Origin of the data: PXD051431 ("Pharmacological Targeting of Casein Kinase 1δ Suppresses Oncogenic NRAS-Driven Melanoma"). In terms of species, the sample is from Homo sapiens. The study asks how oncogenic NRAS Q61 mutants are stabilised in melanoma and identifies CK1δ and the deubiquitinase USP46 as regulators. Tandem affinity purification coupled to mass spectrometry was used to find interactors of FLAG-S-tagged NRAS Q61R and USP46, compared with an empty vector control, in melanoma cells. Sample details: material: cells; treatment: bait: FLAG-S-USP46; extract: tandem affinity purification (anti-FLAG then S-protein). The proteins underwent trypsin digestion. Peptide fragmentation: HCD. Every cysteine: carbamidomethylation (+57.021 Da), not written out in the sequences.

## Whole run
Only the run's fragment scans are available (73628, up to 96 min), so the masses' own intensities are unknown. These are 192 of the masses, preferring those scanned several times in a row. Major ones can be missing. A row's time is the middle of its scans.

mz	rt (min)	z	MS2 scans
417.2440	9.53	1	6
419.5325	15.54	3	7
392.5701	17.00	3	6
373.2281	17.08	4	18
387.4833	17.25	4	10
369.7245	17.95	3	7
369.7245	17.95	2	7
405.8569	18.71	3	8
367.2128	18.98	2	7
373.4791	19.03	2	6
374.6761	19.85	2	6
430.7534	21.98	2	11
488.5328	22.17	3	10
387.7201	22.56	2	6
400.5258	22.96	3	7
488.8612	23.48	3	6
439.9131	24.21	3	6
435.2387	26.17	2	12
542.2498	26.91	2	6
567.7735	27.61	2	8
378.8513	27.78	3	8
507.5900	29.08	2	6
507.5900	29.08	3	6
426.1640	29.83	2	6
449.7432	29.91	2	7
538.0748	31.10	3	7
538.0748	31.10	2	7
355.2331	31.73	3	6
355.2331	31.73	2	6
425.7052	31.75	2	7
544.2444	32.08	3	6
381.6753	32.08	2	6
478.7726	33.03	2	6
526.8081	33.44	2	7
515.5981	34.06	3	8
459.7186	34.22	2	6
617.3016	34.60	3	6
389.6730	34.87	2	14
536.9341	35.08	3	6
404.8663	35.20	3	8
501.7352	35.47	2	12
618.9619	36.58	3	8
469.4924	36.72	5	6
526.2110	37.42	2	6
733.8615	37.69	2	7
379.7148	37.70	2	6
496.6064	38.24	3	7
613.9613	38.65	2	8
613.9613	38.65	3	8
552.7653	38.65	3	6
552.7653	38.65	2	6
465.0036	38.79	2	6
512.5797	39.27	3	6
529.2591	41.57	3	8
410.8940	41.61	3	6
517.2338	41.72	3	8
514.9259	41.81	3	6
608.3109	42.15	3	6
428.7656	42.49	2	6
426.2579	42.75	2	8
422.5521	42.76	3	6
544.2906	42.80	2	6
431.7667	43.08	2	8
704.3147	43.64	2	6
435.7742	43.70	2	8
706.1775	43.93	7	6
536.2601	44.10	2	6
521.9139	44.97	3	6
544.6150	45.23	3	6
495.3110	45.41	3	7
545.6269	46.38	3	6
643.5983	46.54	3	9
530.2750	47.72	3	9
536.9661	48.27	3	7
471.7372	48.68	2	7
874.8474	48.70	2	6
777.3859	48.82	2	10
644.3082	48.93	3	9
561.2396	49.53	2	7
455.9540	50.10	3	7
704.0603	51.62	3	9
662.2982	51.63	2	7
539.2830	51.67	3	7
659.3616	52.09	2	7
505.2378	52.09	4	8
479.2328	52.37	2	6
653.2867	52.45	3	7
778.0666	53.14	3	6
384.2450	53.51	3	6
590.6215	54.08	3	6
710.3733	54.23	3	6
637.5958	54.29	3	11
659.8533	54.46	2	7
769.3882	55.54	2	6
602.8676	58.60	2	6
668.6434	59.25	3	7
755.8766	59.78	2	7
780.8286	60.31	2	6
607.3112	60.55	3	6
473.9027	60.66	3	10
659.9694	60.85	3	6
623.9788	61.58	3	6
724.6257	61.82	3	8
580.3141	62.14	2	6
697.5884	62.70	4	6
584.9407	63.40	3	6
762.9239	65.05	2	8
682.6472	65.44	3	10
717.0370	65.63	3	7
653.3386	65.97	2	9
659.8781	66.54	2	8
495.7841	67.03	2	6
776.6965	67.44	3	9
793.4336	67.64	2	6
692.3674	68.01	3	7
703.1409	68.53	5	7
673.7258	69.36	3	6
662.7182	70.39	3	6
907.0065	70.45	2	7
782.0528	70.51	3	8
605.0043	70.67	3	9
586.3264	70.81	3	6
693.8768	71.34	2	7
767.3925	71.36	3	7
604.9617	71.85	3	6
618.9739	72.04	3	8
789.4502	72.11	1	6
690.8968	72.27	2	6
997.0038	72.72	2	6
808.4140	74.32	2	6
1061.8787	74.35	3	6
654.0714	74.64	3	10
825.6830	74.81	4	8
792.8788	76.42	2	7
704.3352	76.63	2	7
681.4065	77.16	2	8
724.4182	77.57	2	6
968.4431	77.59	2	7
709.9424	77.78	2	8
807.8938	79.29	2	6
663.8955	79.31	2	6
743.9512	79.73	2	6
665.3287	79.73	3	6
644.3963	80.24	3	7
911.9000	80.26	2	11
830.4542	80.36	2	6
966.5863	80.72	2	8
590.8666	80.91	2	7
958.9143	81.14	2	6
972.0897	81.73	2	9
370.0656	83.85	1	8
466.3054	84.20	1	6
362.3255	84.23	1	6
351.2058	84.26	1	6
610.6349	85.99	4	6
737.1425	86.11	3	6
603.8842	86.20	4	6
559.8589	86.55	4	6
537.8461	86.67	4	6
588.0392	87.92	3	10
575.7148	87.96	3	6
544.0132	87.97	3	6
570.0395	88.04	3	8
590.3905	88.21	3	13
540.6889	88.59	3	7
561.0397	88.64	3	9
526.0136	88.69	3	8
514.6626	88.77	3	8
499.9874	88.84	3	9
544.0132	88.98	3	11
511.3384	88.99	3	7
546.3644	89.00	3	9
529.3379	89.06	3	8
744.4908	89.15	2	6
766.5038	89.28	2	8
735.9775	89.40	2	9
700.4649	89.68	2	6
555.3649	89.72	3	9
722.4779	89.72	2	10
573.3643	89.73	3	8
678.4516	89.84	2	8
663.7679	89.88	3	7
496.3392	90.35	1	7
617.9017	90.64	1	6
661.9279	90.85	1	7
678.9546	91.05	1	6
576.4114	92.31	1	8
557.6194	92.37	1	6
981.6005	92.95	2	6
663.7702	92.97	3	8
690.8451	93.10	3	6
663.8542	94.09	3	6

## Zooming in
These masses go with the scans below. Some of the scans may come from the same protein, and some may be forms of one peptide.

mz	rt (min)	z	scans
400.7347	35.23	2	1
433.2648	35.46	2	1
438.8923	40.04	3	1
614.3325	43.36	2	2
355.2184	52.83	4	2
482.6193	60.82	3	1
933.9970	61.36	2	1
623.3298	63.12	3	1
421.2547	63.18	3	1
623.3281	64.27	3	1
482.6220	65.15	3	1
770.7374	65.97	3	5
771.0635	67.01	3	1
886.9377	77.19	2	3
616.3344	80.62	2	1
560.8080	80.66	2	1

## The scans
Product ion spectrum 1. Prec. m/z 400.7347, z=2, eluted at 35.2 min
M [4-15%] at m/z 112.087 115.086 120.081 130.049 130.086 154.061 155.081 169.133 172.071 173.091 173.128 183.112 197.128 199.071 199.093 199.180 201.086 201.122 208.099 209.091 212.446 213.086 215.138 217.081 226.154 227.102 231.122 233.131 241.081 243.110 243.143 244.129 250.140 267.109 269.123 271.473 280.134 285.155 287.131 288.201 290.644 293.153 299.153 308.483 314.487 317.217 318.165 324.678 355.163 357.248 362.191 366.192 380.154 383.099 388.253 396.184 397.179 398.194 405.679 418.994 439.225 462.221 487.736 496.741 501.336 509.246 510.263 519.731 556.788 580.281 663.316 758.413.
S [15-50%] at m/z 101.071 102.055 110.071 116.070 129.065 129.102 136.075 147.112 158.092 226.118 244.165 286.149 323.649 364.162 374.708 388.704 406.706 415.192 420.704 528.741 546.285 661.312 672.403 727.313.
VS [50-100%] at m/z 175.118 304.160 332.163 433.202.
Candidates:
  GAGNLAGLK [favoured]
Fragment ions: 147.112 = y1 | 317.217 = y3 | 388.253 = y4 | 501.336 = y5 | 672.403 = y7 | 129.065 = b2 | 129.102 = y1-H2O | 130.086 = y1-NH3 | 396.184 = b5-NH3 | 101.071 = a2 | 158.092 = a3

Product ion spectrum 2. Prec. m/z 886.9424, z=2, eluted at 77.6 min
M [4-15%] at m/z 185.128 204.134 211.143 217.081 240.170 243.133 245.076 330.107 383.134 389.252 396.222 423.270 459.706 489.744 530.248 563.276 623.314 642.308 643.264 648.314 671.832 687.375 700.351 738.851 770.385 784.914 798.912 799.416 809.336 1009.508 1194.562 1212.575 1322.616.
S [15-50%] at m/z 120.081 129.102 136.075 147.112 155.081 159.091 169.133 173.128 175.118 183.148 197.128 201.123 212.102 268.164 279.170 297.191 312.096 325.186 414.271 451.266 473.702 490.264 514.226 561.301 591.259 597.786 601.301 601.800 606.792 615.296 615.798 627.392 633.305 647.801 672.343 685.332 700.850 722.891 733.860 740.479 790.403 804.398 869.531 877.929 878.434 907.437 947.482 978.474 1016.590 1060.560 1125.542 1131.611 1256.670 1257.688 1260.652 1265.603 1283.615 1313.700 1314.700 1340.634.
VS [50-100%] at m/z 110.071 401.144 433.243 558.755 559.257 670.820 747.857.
Candidates:
  SLLHGDFHAFSAGPGLF [secure]
Fragment ions: 279.170 = y2 | 433.243 = y4 | 490.264 = y5 | 561.301 = y6 | 1265.603 = y12 | 633.305 = y12^2 | 1322.616 = y13 | 201.123 = b2 | 451.266 = b4 | 623.314 = b6 | 770.385 = b7 | 907.437 = b8 | 978.474 = b9 | 489.744 = b9^2 | 1125.542 = b10 | 563.276 = b10^2 | 1212.575 = b11 | 606.792 = b11^2 | 1283.615 = b12 | 642.308 = b12^2 | 1340.634 = b13 | 670.820 = b13^2 | 747.857 = b15^2 | 804.398 = b16^2 | 1194.562 = b11-H2O | 597.786 = b11-H2O^2 | 738.851 = b15-H2O^2 | 173.128 = a2 | 423.270 = a4 | 877.929 = parent-H2O^2 | 878.434 = parent-NH3^2 | 212.102 = GPG internal | 268.164 = PGL internal | 325.186 = GPGL internal | 110.071 = imm. H | 120.081 = imm. F

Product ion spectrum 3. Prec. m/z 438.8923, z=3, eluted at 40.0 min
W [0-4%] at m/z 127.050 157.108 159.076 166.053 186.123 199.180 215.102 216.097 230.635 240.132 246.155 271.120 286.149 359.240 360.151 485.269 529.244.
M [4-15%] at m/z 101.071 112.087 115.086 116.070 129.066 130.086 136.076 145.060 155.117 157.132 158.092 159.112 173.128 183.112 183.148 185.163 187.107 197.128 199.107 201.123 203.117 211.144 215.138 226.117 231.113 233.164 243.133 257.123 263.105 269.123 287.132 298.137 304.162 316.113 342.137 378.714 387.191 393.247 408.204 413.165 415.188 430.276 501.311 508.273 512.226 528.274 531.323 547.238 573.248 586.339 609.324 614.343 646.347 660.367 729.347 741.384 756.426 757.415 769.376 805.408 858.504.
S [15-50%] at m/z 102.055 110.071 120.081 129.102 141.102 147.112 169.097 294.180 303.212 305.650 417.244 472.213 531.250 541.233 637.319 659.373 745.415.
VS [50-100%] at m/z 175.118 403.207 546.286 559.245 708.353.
Candidates:
  REEGSPLELER [secure]
Fragment ions: 175.118 = y1 | 304.162 = y2 | 417.244 = y3 | 546.286 = y4 | 659.373 = y5 | 756.426 = y6 | 378.714 = y6^2 | 286.149 = b2 | 415.188 = b3 | 472.213 = b4 | 559.245 = b5 | 769.376 = b7 | 157.108 = y1-H2O | 158.092 = y1-NH3 | 287.132 = y2-NH3 | 528.274 = y4-H2O | 269.123 = b2-NH3 | 541.233 = b5-H2O | 271.120 = b5-H2O^2 | 531.250 = a5 | 741.384 = a7 | 316.113 = EEG internal | 102.055 = imm. E | 112.087 = imm. R-NH3

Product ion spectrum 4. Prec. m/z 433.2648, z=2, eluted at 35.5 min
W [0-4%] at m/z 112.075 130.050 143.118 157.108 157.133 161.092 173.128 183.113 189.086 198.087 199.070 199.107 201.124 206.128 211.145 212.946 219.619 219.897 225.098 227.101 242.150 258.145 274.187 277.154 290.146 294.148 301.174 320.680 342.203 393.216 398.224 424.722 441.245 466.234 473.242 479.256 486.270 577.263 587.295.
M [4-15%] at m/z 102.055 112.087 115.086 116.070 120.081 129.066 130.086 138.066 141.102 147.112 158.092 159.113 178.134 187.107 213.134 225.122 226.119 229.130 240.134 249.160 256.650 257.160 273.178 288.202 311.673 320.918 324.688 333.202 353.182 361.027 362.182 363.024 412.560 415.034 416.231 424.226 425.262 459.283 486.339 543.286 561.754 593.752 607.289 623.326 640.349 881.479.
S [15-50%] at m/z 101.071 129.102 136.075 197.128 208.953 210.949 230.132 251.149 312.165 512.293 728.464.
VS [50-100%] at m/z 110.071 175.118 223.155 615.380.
Candidates:
  HLEVVLR [secure]
Fragment ions: 175.118 = y1 | 288.202 = y2 | 486.339 = y4 | 615.380 = y5 | 728.464 = y6 | 251.149 = b2 | 479.256 = b4 | 240.134 = b4^2 | 157.108 = y1-H2O | 158.092 = y1-NH3 | 362.182 = b3-H2O | 223.155 = a2 | 342.203 = LEV internal | 102.055 = imm. E | 110.071 = imm. H | 112.087 = imm. R-NH3

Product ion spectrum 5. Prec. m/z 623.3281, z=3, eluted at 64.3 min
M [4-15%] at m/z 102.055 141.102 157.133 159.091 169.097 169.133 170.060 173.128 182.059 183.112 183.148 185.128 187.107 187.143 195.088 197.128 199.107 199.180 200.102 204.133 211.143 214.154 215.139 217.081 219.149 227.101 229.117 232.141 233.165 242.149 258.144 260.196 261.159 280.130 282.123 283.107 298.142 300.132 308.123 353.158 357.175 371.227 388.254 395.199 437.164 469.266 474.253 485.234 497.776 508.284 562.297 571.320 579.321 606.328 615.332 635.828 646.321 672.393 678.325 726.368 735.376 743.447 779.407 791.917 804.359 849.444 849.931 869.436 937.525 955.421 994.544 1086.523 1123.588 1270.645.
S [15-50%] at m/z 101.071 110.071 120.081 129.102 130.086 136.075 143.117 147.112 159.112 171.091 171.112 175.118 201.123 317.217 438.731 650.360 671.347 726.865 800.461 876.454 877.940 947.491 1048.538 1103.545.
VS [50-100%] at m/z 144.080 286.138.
Candidates:
  IGDLQAFQ[+0.9840]GHGAGNLAGLK [secure]
Fragment ions: 147.112 = y1 | 260.196 = y2 | 317.217 = y3 | 159.112 = y3^2 | 388.254 = y4 | 743.447 = y8 | 800.461 = y9 | 937.525 = y10 | 469.266 = y10^2 | 994.544 = y11 | 497.776 = y11^2 | 1123.588 = y12 | 562.297 = y12^2 | 1270.645 = y13 | 635.828 = y13^2 | 671.347 = y14^2 | 735.376 = y15^2 | 791.917 = y16^2 | 877.940 = y18^2 | 171.112 = b2 | 286.138 = b3 | 129.102 = y1-H2O | 130.086 = y1-NH3 | 371.227 = y4-NH3 | 726.865 = y15-NH3^2 | 869.436 = y18-NH3^2 | 143.117 = a2 | 258.144 = a3 | 242.149 = LAG internal | 300.132 = GAGN internal | 357.175 = DLQ internal | 101.071 = imm. Q | 110.071 = imm. H | 120.081 = imm. F

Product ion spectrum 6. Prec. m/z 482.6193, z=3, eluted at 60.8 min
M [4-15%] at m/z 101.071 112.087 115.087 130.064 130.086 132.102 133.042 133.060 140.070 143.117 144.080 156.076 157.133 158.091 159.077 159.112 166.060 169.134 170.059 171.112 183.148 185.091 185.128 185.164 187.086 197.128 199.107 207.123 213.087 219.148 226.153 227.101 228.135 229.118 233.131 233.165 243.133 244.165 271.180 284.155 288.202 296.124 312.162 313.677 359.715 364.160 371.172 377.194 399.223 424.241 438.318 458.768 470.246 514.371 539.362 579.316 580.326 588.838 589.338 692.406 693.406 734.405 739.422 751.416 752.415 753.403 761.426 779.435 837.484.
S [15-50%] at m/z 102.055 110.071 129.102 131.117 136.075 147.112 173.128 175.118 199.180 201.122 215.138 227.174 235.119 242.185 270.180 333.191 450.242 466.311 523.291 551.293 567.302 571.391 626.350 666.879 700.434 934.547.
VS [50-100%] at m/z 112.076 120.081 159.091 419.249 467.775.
Candidates:
  LK[+27.9949]LEPHEGLLLR [favoured]
  [+27.9949]-LKLEPHEGLLLR [outside chance]
Localization is not certain.
Fragment ions (top candidate): 175.118 = y1 | 288.202 = y2 | 514.371 = y4 | 571.391 = y5 | 700.434 = y6 | 837.484 = y7 | 419.249 = y7^2 | 934.547 = y8 | 467.775 = y8^2 | 588.838 = y10^2 | 666.879 = y11^2 | 270.180 = b2 | 523.291 = b9^2 | 158.091 = y1-NH3 | 458.768 = y8-H2O^2 | 580.326 = y10-NH3^2 | 242.185 = a2 | 364.160 = EPH internal | 399.223 = K[+27.9949]LE internal | 102.055 = imm. E | 110.071 = imm. H | 112.087 = imm. R-NH3 | 589.338 = y10^2 13C

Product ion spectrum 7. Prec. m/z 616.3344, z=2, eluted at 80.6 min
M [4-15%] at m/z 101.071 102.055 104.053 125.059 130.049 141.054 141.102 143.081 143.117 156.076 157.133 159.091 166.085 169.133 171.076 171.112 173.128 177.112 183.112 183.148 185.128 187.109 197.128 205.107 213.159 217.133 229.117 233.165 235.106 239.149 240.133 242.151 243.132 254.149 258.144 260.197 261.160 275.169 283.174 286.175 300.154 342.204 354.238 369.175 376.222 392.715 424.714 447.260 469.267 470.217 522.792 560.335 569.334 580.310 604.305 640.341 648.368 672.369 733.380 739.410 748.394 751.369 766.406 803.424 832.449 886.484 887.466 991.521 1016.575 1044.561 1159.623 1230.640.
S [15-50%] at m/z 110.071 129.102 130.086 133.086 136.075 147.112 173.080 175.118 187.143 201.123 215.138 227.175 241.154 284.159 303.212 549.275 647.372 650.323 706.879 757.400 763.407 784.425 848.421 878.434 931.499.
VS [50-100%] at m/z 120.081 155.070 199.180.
Candidates:
  [+27.9949]-VILDLTPNYR [probable]
Fragment ions: 175.118 = y1 | 549.275 = y4 | 650.323 = y5 | 763.407 = y6 | 878.434 = y7 | 991.521 = y8 | 241.154 = b2 | 354.238 = b3 | 469.267 = b4 | 213.159 = a2 | 136.075 = imm. Y

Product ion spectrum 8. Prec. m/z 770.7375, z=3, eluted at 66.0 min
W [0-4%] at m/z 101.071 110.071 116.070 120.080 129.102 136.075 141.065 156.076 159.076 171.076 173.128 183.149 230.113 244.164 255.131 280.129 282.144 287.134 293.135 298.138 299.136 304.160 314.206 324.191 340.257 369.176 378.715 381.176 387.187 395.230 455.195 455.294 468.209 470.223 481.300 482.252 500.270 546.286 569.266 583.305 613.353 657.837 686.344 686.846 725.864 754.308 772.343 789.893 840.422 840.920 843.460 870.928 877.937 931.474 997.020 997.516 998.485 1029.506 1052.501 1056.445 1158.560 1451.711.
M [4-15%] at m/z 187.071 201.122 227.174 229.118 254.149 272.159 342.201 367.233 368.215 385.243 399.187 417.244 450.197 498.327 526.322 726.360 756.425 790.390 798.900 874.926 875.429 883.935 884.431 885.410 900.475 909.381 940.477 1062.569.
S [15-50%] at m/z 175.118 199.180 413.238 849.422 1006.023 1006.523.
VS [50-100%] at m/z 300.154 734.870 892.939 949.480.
Against scan 3, this peptide measures about 995.54 Da heavier. The peaks in common include that scan's y1, y2, y3, y4, y6 and y6^2.
Candidates:
  ADLLLSTQPGREEGSPLELER [secure]
Fragment ions: 175.118 = y1 | 304.160 = y2 | 417.244 = y3 | 546.286 = y4 | 756.425 = y6 | 378.715 = y6^2 | 843.460 = y7 | 900.475 = y8 | 1158.560 = y10 | 657.837 = y11^2 | 686.344 = y12^2 | 734.870 = y13^2 | 798.900 = y14^2 | 849.422 = y15^2 | 892.939 = y16^2 | 949.480 = y17^2 | 1006.023 = y18^2 | 1062.569 = y19^2 | 187.071 = b2 | 300.154 = b3 | 413.238 = b4 | 526.322 = b5 | 613.353 = b6 | 287.134 = y2-NH3 | 1451.711 = y13-NH3 | 726.360 = y13-NH3^2 | 789.893 = y14-H2O^2 | 790.390 = y14-NH3^2 | 840.422 = y15-H2O^2 | 883.935 = y16-H2O^2 | 884.431 = y16-NH3^2 | 940.477 = y17-H2O^2 | 997.020 = y18-H2O^2 | 997.516 = y18-NH3^2 | 282.144 = b3-H2O | 395.230 = b4-H2O | 725.864 = b14-NH3^2 | 159.076 = a2 | 272.159 = a3 | 385.243 = a4 | 498.327 = a5 | 173.128 = LS-CO internal | 199.180 = LL-CO internal | 201.122 = LS internal | 227.174 = LL internal | 229.118 = DL internal | 230.113 = TQ internal | 314.206 = LLS internal | 340.257 = LLL internal | 342.201 = DLL internal | 569.266 = PGREE internal | 101.071 = imm. Q | 686.846 = y12^2 13C | 840.920 = y15-H2O^2 13C | 1006.523 = y18^2 13C

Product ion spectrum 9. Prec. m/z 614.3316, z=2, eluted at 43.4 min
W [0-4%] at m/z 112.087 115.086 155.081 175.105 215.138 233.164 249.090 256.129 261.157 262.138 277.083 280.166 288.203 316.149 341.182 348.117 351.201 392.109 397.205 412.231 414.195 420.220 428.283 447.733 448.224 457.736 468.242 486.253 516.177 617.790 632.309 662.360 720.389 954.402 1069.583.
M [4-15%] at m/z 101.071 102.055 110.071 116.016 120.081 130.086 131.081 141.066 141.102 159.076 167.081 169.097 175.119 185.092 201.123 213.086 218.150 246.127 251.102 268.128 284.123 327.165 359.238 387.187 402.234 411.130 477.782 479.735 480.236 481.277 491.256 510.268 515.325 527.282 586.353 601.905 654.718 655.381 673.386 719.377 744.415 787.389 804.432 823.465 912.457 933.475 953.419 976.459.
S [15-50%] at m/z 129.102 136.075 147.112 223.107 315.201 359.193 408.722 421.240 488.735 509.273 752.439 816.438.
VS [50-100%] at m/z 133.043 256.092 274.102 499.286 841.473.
Candidates:
  ASDLPASASLPAK [secure]
Fragment ions: 147.112 = y1 | 218.150 = y2 | 315.201 = y3 | 428.283 = y4 | 586.353 = y6 | 673.386 = y7 | 744.415 = y8 | 841.473 = y9 | 421.240 = y9^2 | 477.782 = y10^2 | 1069.583 = y11 | 159.076 = b2 | 274.102 = b3 | 387.187 = b4 | 129.102 = y1-H2O | 130.086 = y1-NH3 | 201.123 = y2-NH3 | 823.465 = y9-H2O | 412.231 = y9-H2O^2 | 141.066 = b2-H2O | 256.092 = b3-H2O | 131.081 = a2 | 359.193 = a4 | 256.129 = PAS internal | 316.149 = SDL internal | 327.165 = PASA internal | 397.205 = DLPA internal | 414.195 = PASAS internal | 527.282 = PASASL internal

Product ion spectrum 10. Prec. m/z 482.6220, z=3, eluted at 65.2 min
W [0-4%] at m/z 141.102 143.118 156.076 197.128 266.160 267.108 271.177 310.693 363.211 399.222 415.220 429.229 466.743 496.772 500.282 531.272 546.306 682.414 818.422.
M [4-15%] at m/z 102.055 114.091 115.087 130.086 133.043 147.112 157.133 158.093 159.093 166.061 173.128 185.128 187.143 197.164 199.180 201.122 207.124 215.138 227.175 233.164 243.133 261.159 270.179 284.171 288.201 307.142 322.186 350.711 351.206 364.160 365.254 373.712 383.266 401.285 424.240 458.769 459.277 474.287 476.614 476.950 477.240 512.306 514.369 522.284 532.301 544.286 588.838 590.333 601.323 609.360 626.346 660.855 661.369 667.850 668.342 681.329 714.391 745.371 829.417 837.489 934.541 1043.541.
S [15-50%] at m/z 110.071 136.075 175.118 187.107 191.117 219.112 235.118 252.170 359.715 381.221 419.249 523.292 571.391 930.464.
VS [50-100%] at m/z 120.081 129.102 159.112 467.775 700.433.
Candidates:
  [+27.9949]-LKLEPHEGLLLR [probable]
Fragment ions: 175.118 = y1 | 288.201 = y2 | 401.285 = y3 | 514.369 = y4 | 571.391 = y5 | 700.433 = y6 | 837.489 = y7 | 419.249 = y7^2 | 934.541 = y8 | 467.775 = y8^2 | 532.301 = y9^2 | 588.838 = y10^2 | 270.179 = b2 | 383.266 = b3 | 512.306 = b4 | 609.360 = b5 | 373.712 = b6^2 | 466.743 = b8^2 | 158.093 = y1-NH3 | 271.177 = y2-NH3 | 458.769 = y8-H2O^2 | 252.170 = b2-H2O | 365.254 = b3-H2O | 429.229 = b7-H2O^2 | 114.091 = a1 | 476.614 = parent-H2O^3 | 364.160 = EPH internal | 102.055 = imm. E | 110.071 = imm. H | 476.950 = parent-H2O^3 13C

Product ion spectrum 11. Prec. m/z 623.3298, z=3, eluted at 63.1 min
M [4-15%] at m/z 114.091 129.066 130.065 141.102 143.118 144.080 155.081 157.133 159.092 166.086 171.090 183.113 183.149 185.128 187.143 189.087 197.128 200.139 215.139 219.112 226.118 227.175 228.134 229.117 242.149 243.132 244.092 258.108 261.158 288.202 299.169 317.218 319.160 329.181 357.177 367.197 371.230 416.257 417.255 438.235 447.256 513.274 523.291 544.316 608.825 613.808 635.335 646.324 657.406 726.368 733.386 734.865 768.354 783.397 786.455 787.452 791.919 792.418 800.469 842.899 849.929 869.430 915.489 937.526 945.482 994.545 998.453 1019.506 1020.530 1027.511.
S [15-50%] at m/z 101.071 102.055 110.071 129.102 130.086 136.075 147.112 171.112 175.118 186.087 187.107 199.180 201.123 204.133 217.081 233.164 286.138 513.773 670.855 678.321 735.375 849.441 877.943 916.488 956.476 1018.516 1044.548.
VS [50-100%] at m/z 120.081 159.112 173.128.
The same precursor as scan 5. A modification may sit on another residue here, which would move the fragments between the two sites. Recurring here: that scan's y3, y3^2, y9, y10, y11, y15^2, y16^2 and y18^2.
Candidates:
  IGDLQ[+0.9840]AFQGHGAGNLAGLK [secure]
Fragment ions: 147.112 = y1 | 317.218 = y3 | 159.112 = y3^2 | 800.469 = y9 | 937.526 = y10 | 994.545 = y11 | 635.335 = y13^2 | 670.855 = y14^2 | 735.375 = y15^2 | 791.919 = y16^2 | 849.441 = y17^2 | 877.943 = y18^2 | 171.112 = b2 | 286.138 = b3 | 129.102 = y1-H2O | 130.086 = y1-NH3 | 371.230 = y4-NH3 | 783.397 = y16-NH3^2 | 869.430 = y18-NH3^2 | 143.118 = a2 | 186.087 = GAG internal | 242.149 = LAG internal | 299.169 = NLA internal | 101.071 = imm. Q | 110.071 = imm. H | 120.081 = imm. F | 792.418 = y16^2 13C

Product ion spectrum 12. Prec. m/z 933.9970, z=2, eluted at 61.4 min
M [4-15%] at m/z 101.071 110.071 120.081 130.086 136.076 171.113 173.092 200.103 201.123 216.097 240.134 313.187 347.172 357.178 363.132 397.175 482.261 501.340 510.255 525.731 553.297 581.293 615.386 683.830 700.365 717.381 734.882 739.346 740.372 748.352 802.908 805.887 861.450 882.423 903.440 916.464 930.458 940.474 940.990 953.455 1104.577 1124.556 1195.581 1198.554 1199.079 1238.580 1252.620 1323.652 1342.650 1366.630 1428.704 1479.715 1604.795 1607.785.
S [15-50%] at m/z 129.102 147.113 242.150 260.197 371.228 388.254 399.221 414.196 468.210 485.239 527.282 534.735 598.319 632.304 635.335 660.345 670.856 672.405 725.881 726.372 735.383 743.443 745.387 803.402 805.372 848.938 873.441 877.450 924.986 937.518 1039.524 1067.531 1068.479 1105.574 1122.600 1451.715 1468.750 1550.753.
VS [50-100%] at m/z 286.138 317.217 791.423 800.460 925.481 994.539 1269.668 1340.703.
Against scan 5, this peptide measures about 0.98 Da lighter. Shared peaks include scan 5's y1, y2, y3, y4, y8, y9, y10 and y11. Shifted by that mass, divided by the ion's charge: that scan's y12 to 1122.600, y13 to 1269.668, y13^2 to 635.335, y14^2 to 670.856, y15^2 to 734.882.
Candidates:
  IGDLQAFQGHGAGNLAGLK [secure]
Fragment ions: 147.113 = y1 | 260.197 = y2 | 317.217 = y3 | 388.254 = y4 | 501.340 = y5 | 615.386 = y6 | 672.405 = y7 | 743.443 = y8 | 800.460 = y9 | 937.518 = y10 | 994.539 = y11 | 1122.600 = y12 | 1269.668 = y13 | 635.335 = y13^2 | 1340.703 = y14 | 670.856 = y14^2 | 1468.750 = y15 | 734.882 = y15^2 | 791.423 = y16^2 | 848.938 = y17^2 | 877.450 = y18^2 | 171.113 = b2 | 286.138 = b3 | 399.221 = b4 | 527.282 = b5 | 598.319 = b6 | 745.387 = b7 | 873.441 = b8 | 930.458 = b9 | 1067.531 = b10 | 1124.556 = b11 | 1195.581 = b12 | 1252.620 = b13 | 1366.630 = b14 | 683.830 = b14^2 | 1479.715 = b15 | 740.372 = b15^2 | 1550.753 = b16 | 1607.785 = b17 | 129.102 = y1-H2O | 130.086 = y1-NH3 | 371.228 = y4-NH3 | 1105.574 = y12-NH3 | 553.297 = y12-NH3^2 | 1451.715 = y15-NH3 | 726.372 = y15-NH3^2 | 510.255 = b5-NH3 | 581.293 = b6-NH3 | 1039.524 = a10 | 924.986 = parent-H2O^2 | 925.481 = parent-NH3^2 | 200.103 = QA internal | 242.150 = LQ internal | 313.187 = LQA internal | 347.172 = QAF internal | 357.178 = DLQ internal | 414.196 = GDLQ internal | 101.071 = imm. Q | 110.071 = imm. H | 120.081 = imm. F | 735.383 = y15^2 13C

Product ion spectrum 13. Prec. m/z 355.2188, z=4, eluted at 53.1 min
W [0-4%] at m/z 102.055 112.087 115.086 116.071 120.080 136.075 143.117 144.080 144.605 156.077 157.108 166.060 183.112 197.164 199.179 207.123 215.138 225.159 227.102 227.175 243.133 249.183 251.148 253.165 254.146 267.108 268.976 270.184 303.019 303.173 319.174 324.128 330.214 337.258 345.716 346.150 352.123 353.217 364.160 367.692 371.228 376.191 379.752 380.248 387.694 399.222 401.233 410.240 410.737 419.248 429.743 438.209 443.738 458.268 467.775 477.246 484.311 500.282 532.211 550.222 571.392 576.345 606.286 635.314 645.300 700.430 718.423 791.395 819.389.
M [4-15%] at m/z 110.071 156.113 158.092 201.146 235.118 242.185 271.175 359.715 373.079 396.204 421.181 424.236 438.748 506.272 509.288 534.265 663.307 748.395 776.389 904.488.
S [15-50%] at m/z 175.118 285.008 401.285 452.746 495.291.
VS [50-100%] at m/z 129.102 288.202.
Relative to scan 10, the neutral mass is about 28.00 Da lighter. Recurring here: that scan's y1, y2, y3, y5, y6, y7^2 and y8^2. Shifted by that mass, divided by the ion's charge: that scan's b2 to 242.185, b4 to 484.311, b6^2 to 359.715, b8^2 to 452.746.
Candidates:
  LKLEPHEGLLLR [secure]
Fragment ions: 175.118 = y1 | 288.202 = y2 | 144.605 = y2^2 | 401.285 = y3 | 201.146 = y3^2 | 571.392 = y5 | 700.430 = y6 | 419.248 = y7^2 | 467.775 = y8^2 | 242.185 = b2 | 484.311 = b4 | 718.423 = b6 | 359.715 = b6^2 | 424.236 = b7^2 | 904.488 = b8 | 452.746 = b8^2 | 509.288 = b9^2 | 157.108 = y1-H2O | 158.092 = y1-NH3 | 271.175 = y2-NH3 | 410.240 = y7-H2O^2 | 410.737 = y7-NH3^2 | 225.159 = b2-NH3 | 337.258 = b3-H2O | 443.738 = b8-H2O^2 | 500.282 = b9-H2O^2 | 199.179 = LL-CO internal | 207.123 = PH-CO internal | 215.138 = LE-CO internal | 227.102 = EP internal | 227.175 = LL internal | 235.118 = PH internal | 243.133 = LE internal | 267.108 = HE internal | 324.128 = HEG internal | 346.150 = EPH-H2O internal | 353.217 = KLE-H2O internal | 364.160 = EPH internal | 371.228 = KLE internal | 421.181 = PHEG internal | 477.246 = LEPH internal | 534.265 = PHEGL internal | 102.055 = imm. E | 110.071 = imm. H | 112.087 = imm. R-NH3

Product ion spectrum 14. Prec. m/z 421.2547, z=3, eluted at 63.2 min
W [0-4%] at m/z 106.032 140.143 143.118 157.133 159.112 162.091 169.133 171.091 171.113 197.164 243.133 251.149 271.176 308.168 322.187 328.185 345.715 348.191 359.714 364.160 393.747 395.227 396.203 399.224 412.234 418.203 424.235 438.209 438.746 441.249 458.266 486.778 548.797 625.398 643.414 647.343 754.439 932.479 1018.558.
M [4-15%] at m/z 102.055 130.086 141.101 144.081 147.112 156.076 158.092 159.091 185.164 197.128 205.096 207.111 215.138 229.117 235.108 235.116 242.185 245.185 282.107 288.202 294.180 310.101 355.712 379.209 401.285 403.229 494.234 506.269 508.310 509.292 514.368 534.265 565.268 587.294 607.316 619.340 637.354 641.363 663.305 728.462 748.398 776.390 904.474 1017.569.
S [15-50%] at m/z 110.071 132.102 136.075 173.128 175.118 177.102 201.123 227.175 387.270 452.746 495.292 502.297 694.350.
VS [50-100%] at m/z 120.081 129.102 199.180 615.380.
Relative to scan 13, this peptide measures about 156.10 Da lighter. Recurring here: that scan's b2, b6^2, b7^2, b8^2 and b9^2. Moved by the same mass: scan 13's y2 to 132.102 (y1 here), y3 to 245.185 (y2 here).
Candidates:
  LKLEPHEGLLL [favoured]
Fragment ions: 132.102 = y1 | 245.185 = y2 | 242.185 = b2 | 359.714 = b6^2 | 424.235 = b7^2 | 452.746 = b8^2 | 1017.569 = b9 | 509.292 = b9^2 | 227.175 = y2-H2O | 169.133 = b3-H2O^2 | 102.055 = imm. E | 110.071 = imm. H

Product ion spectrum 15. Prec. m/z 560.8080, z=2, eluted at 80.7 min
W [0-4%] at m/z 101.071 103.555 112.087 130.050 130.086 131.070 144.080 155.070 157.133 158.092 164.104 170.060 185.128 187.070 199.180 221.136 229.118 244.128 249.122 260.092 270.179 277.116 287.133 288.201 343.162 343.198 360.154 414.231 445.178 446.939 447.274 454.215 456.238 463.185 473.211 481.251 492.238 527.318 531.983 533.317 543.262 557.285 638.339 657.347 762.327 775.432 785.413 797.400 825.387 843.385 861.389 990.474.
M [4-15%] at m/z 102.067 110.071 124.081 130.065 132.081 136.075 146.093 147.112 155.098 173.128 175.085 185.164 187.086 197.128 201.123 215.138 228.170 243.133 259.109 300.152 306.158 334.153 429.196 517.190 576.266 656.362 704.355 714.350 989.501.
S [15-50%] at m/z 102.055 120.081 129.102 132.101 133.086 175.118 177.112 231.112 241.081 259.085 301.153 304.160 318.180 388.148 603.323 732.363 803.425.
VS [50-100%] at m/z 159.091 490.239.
Candidates:
  VKDALEFWL [probable]
Fragment ions: 132.101 = y1 | 318.180 = y2 | 228.170 = b2 | 343.198 = b3 | 414.231 = b4 | 527.318 = b5 | 656.362 = b6 | 803.425 = b7 | 989.501 = b8 | 785.413 = b7-H2O | 775.432 = a7 | 300.152 = DAL internal | 429.196 = DALE internal | 102.055 = imm. E | 120.081 = imm. F | 159.091 = imm. W

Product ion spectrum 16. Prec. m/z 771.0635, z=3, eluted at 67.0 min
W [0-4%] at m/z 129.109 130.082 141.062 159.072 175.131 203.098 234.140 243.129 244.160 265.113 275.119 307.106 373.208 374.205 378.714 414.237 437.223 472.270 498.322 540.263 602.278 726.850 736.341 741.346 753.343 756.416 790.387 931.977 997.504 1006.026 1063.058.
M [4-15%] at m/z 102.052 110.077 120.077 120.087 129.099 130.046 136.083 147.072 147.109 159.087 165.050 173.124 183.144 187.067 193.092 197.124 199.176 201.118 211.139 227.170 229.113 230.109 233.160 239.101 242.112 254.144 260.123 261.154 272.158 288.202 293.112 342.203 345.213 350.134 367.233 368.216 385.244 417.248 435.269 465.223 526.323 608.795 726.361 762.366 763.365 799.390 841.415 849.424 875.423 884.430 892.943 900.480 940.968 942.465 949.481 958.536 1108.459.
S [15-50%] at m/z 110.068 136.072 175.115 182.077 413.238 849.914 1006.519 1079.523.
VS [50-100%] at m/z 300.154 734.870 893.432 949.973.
Relative to scan 8, this peptide measures about 0.98 Da heavier. Shared peaks include scan 8's b3, b4, b5, y3, y6, y6^2 and y8. Shifted by that mass, divided by the ion's charge: scan 8's y14^2 to 799.390, y15^2 to 849.914, y16^2 to 893.432, y17^2 to 949.973, y18^2 to 1006.519.
Candidates:
  ADLLLSTQ[+0.9840]PGREEGSPLELER [secure]
Fragment ions: 417.248 = y3 | 756.416 = y6 | 378.714 = y6^2 | 900.480 = y8 | 799.390 = y14^2 | 849.914 = y15^2 | 893.432 = y16^2 | 949.973 = y17^2 | 1006.519 = y18^2 | 1063.058 = y19^2 | 300.154 = b3 | 413.238 = b4 | 526.323 = b5 | 997.504 = b10 | 734.870 = b14^2 | 790.387 = y14-H2O^2 | 841.415 = y15-NH3^2 | 884.430 = y16-H2O^2 | 940.968 = y17-H2O^2 | 726.361 = b14-NH3^2 | 272.158 = a3 | 385.244 = a4 | 242.112 = GSP internal | 342.203 = DLL internal

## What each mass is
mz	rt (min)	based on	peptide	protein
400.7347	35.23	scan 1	GAGNLAGLK (uncertain)	SLC3A2, if the peptide is right
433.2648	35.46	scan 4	HLEVVLR	DNAAF5
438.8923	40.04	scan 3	REEGSPLELER	SLC3A2
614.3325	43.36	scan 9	ASDLPASASLPAK	SLC3A2
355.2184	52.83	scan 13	LKLEPHEGLLLR	SLC3A2
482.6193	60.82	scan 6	LK[+27.9949]LEPHEGLLLR (site uncertain)	SLC3A2
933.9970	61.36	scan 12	IGDLQAFQGHGAGNLAGLK	SLC3A2
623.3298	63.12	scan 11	IGDLQ[+0.9840]AFQGHGAGNLAGLK	SLC3A2
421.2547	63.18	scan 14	LKLEPHEGLLL (uncertain)	SLC3A2, if the peptide is right
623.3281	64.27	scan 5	IGDLQAFQ[+0.9840]GHGAGNLAGLK	SLC3A2
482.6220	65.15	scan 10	[+27.9949]-LKLEPHEGLLLR	SLC3A2
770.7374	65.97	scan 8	ADLLLSTQPGREEGSPLELER	SLC3A2
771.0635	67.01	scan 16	ADLLLSTQ[+0.9840]PGREEGSPLELER	SLC3A2
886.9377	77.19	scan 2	SLLHGDFHAFSAGPGLF	SLC3A2
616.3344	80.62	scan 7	[+27.9949]-VILDLTPNYR	SLC3A2
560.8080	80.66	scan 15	VKDALEFWL	SLC3A2

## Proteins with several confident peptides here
- Scans 2, 3, 5, 6, 7, 8, 9, 10, 11, 12, 13, 15 and 16: 8 peptides of Amino acid transporter heavy chain SLC3A2 (SLC3A2, P08195). These scans cover residues 227-245, 304-313, 330-338, 535-551 and 580-625 of its 630 residues. Scans 1 and 14 may belong here too.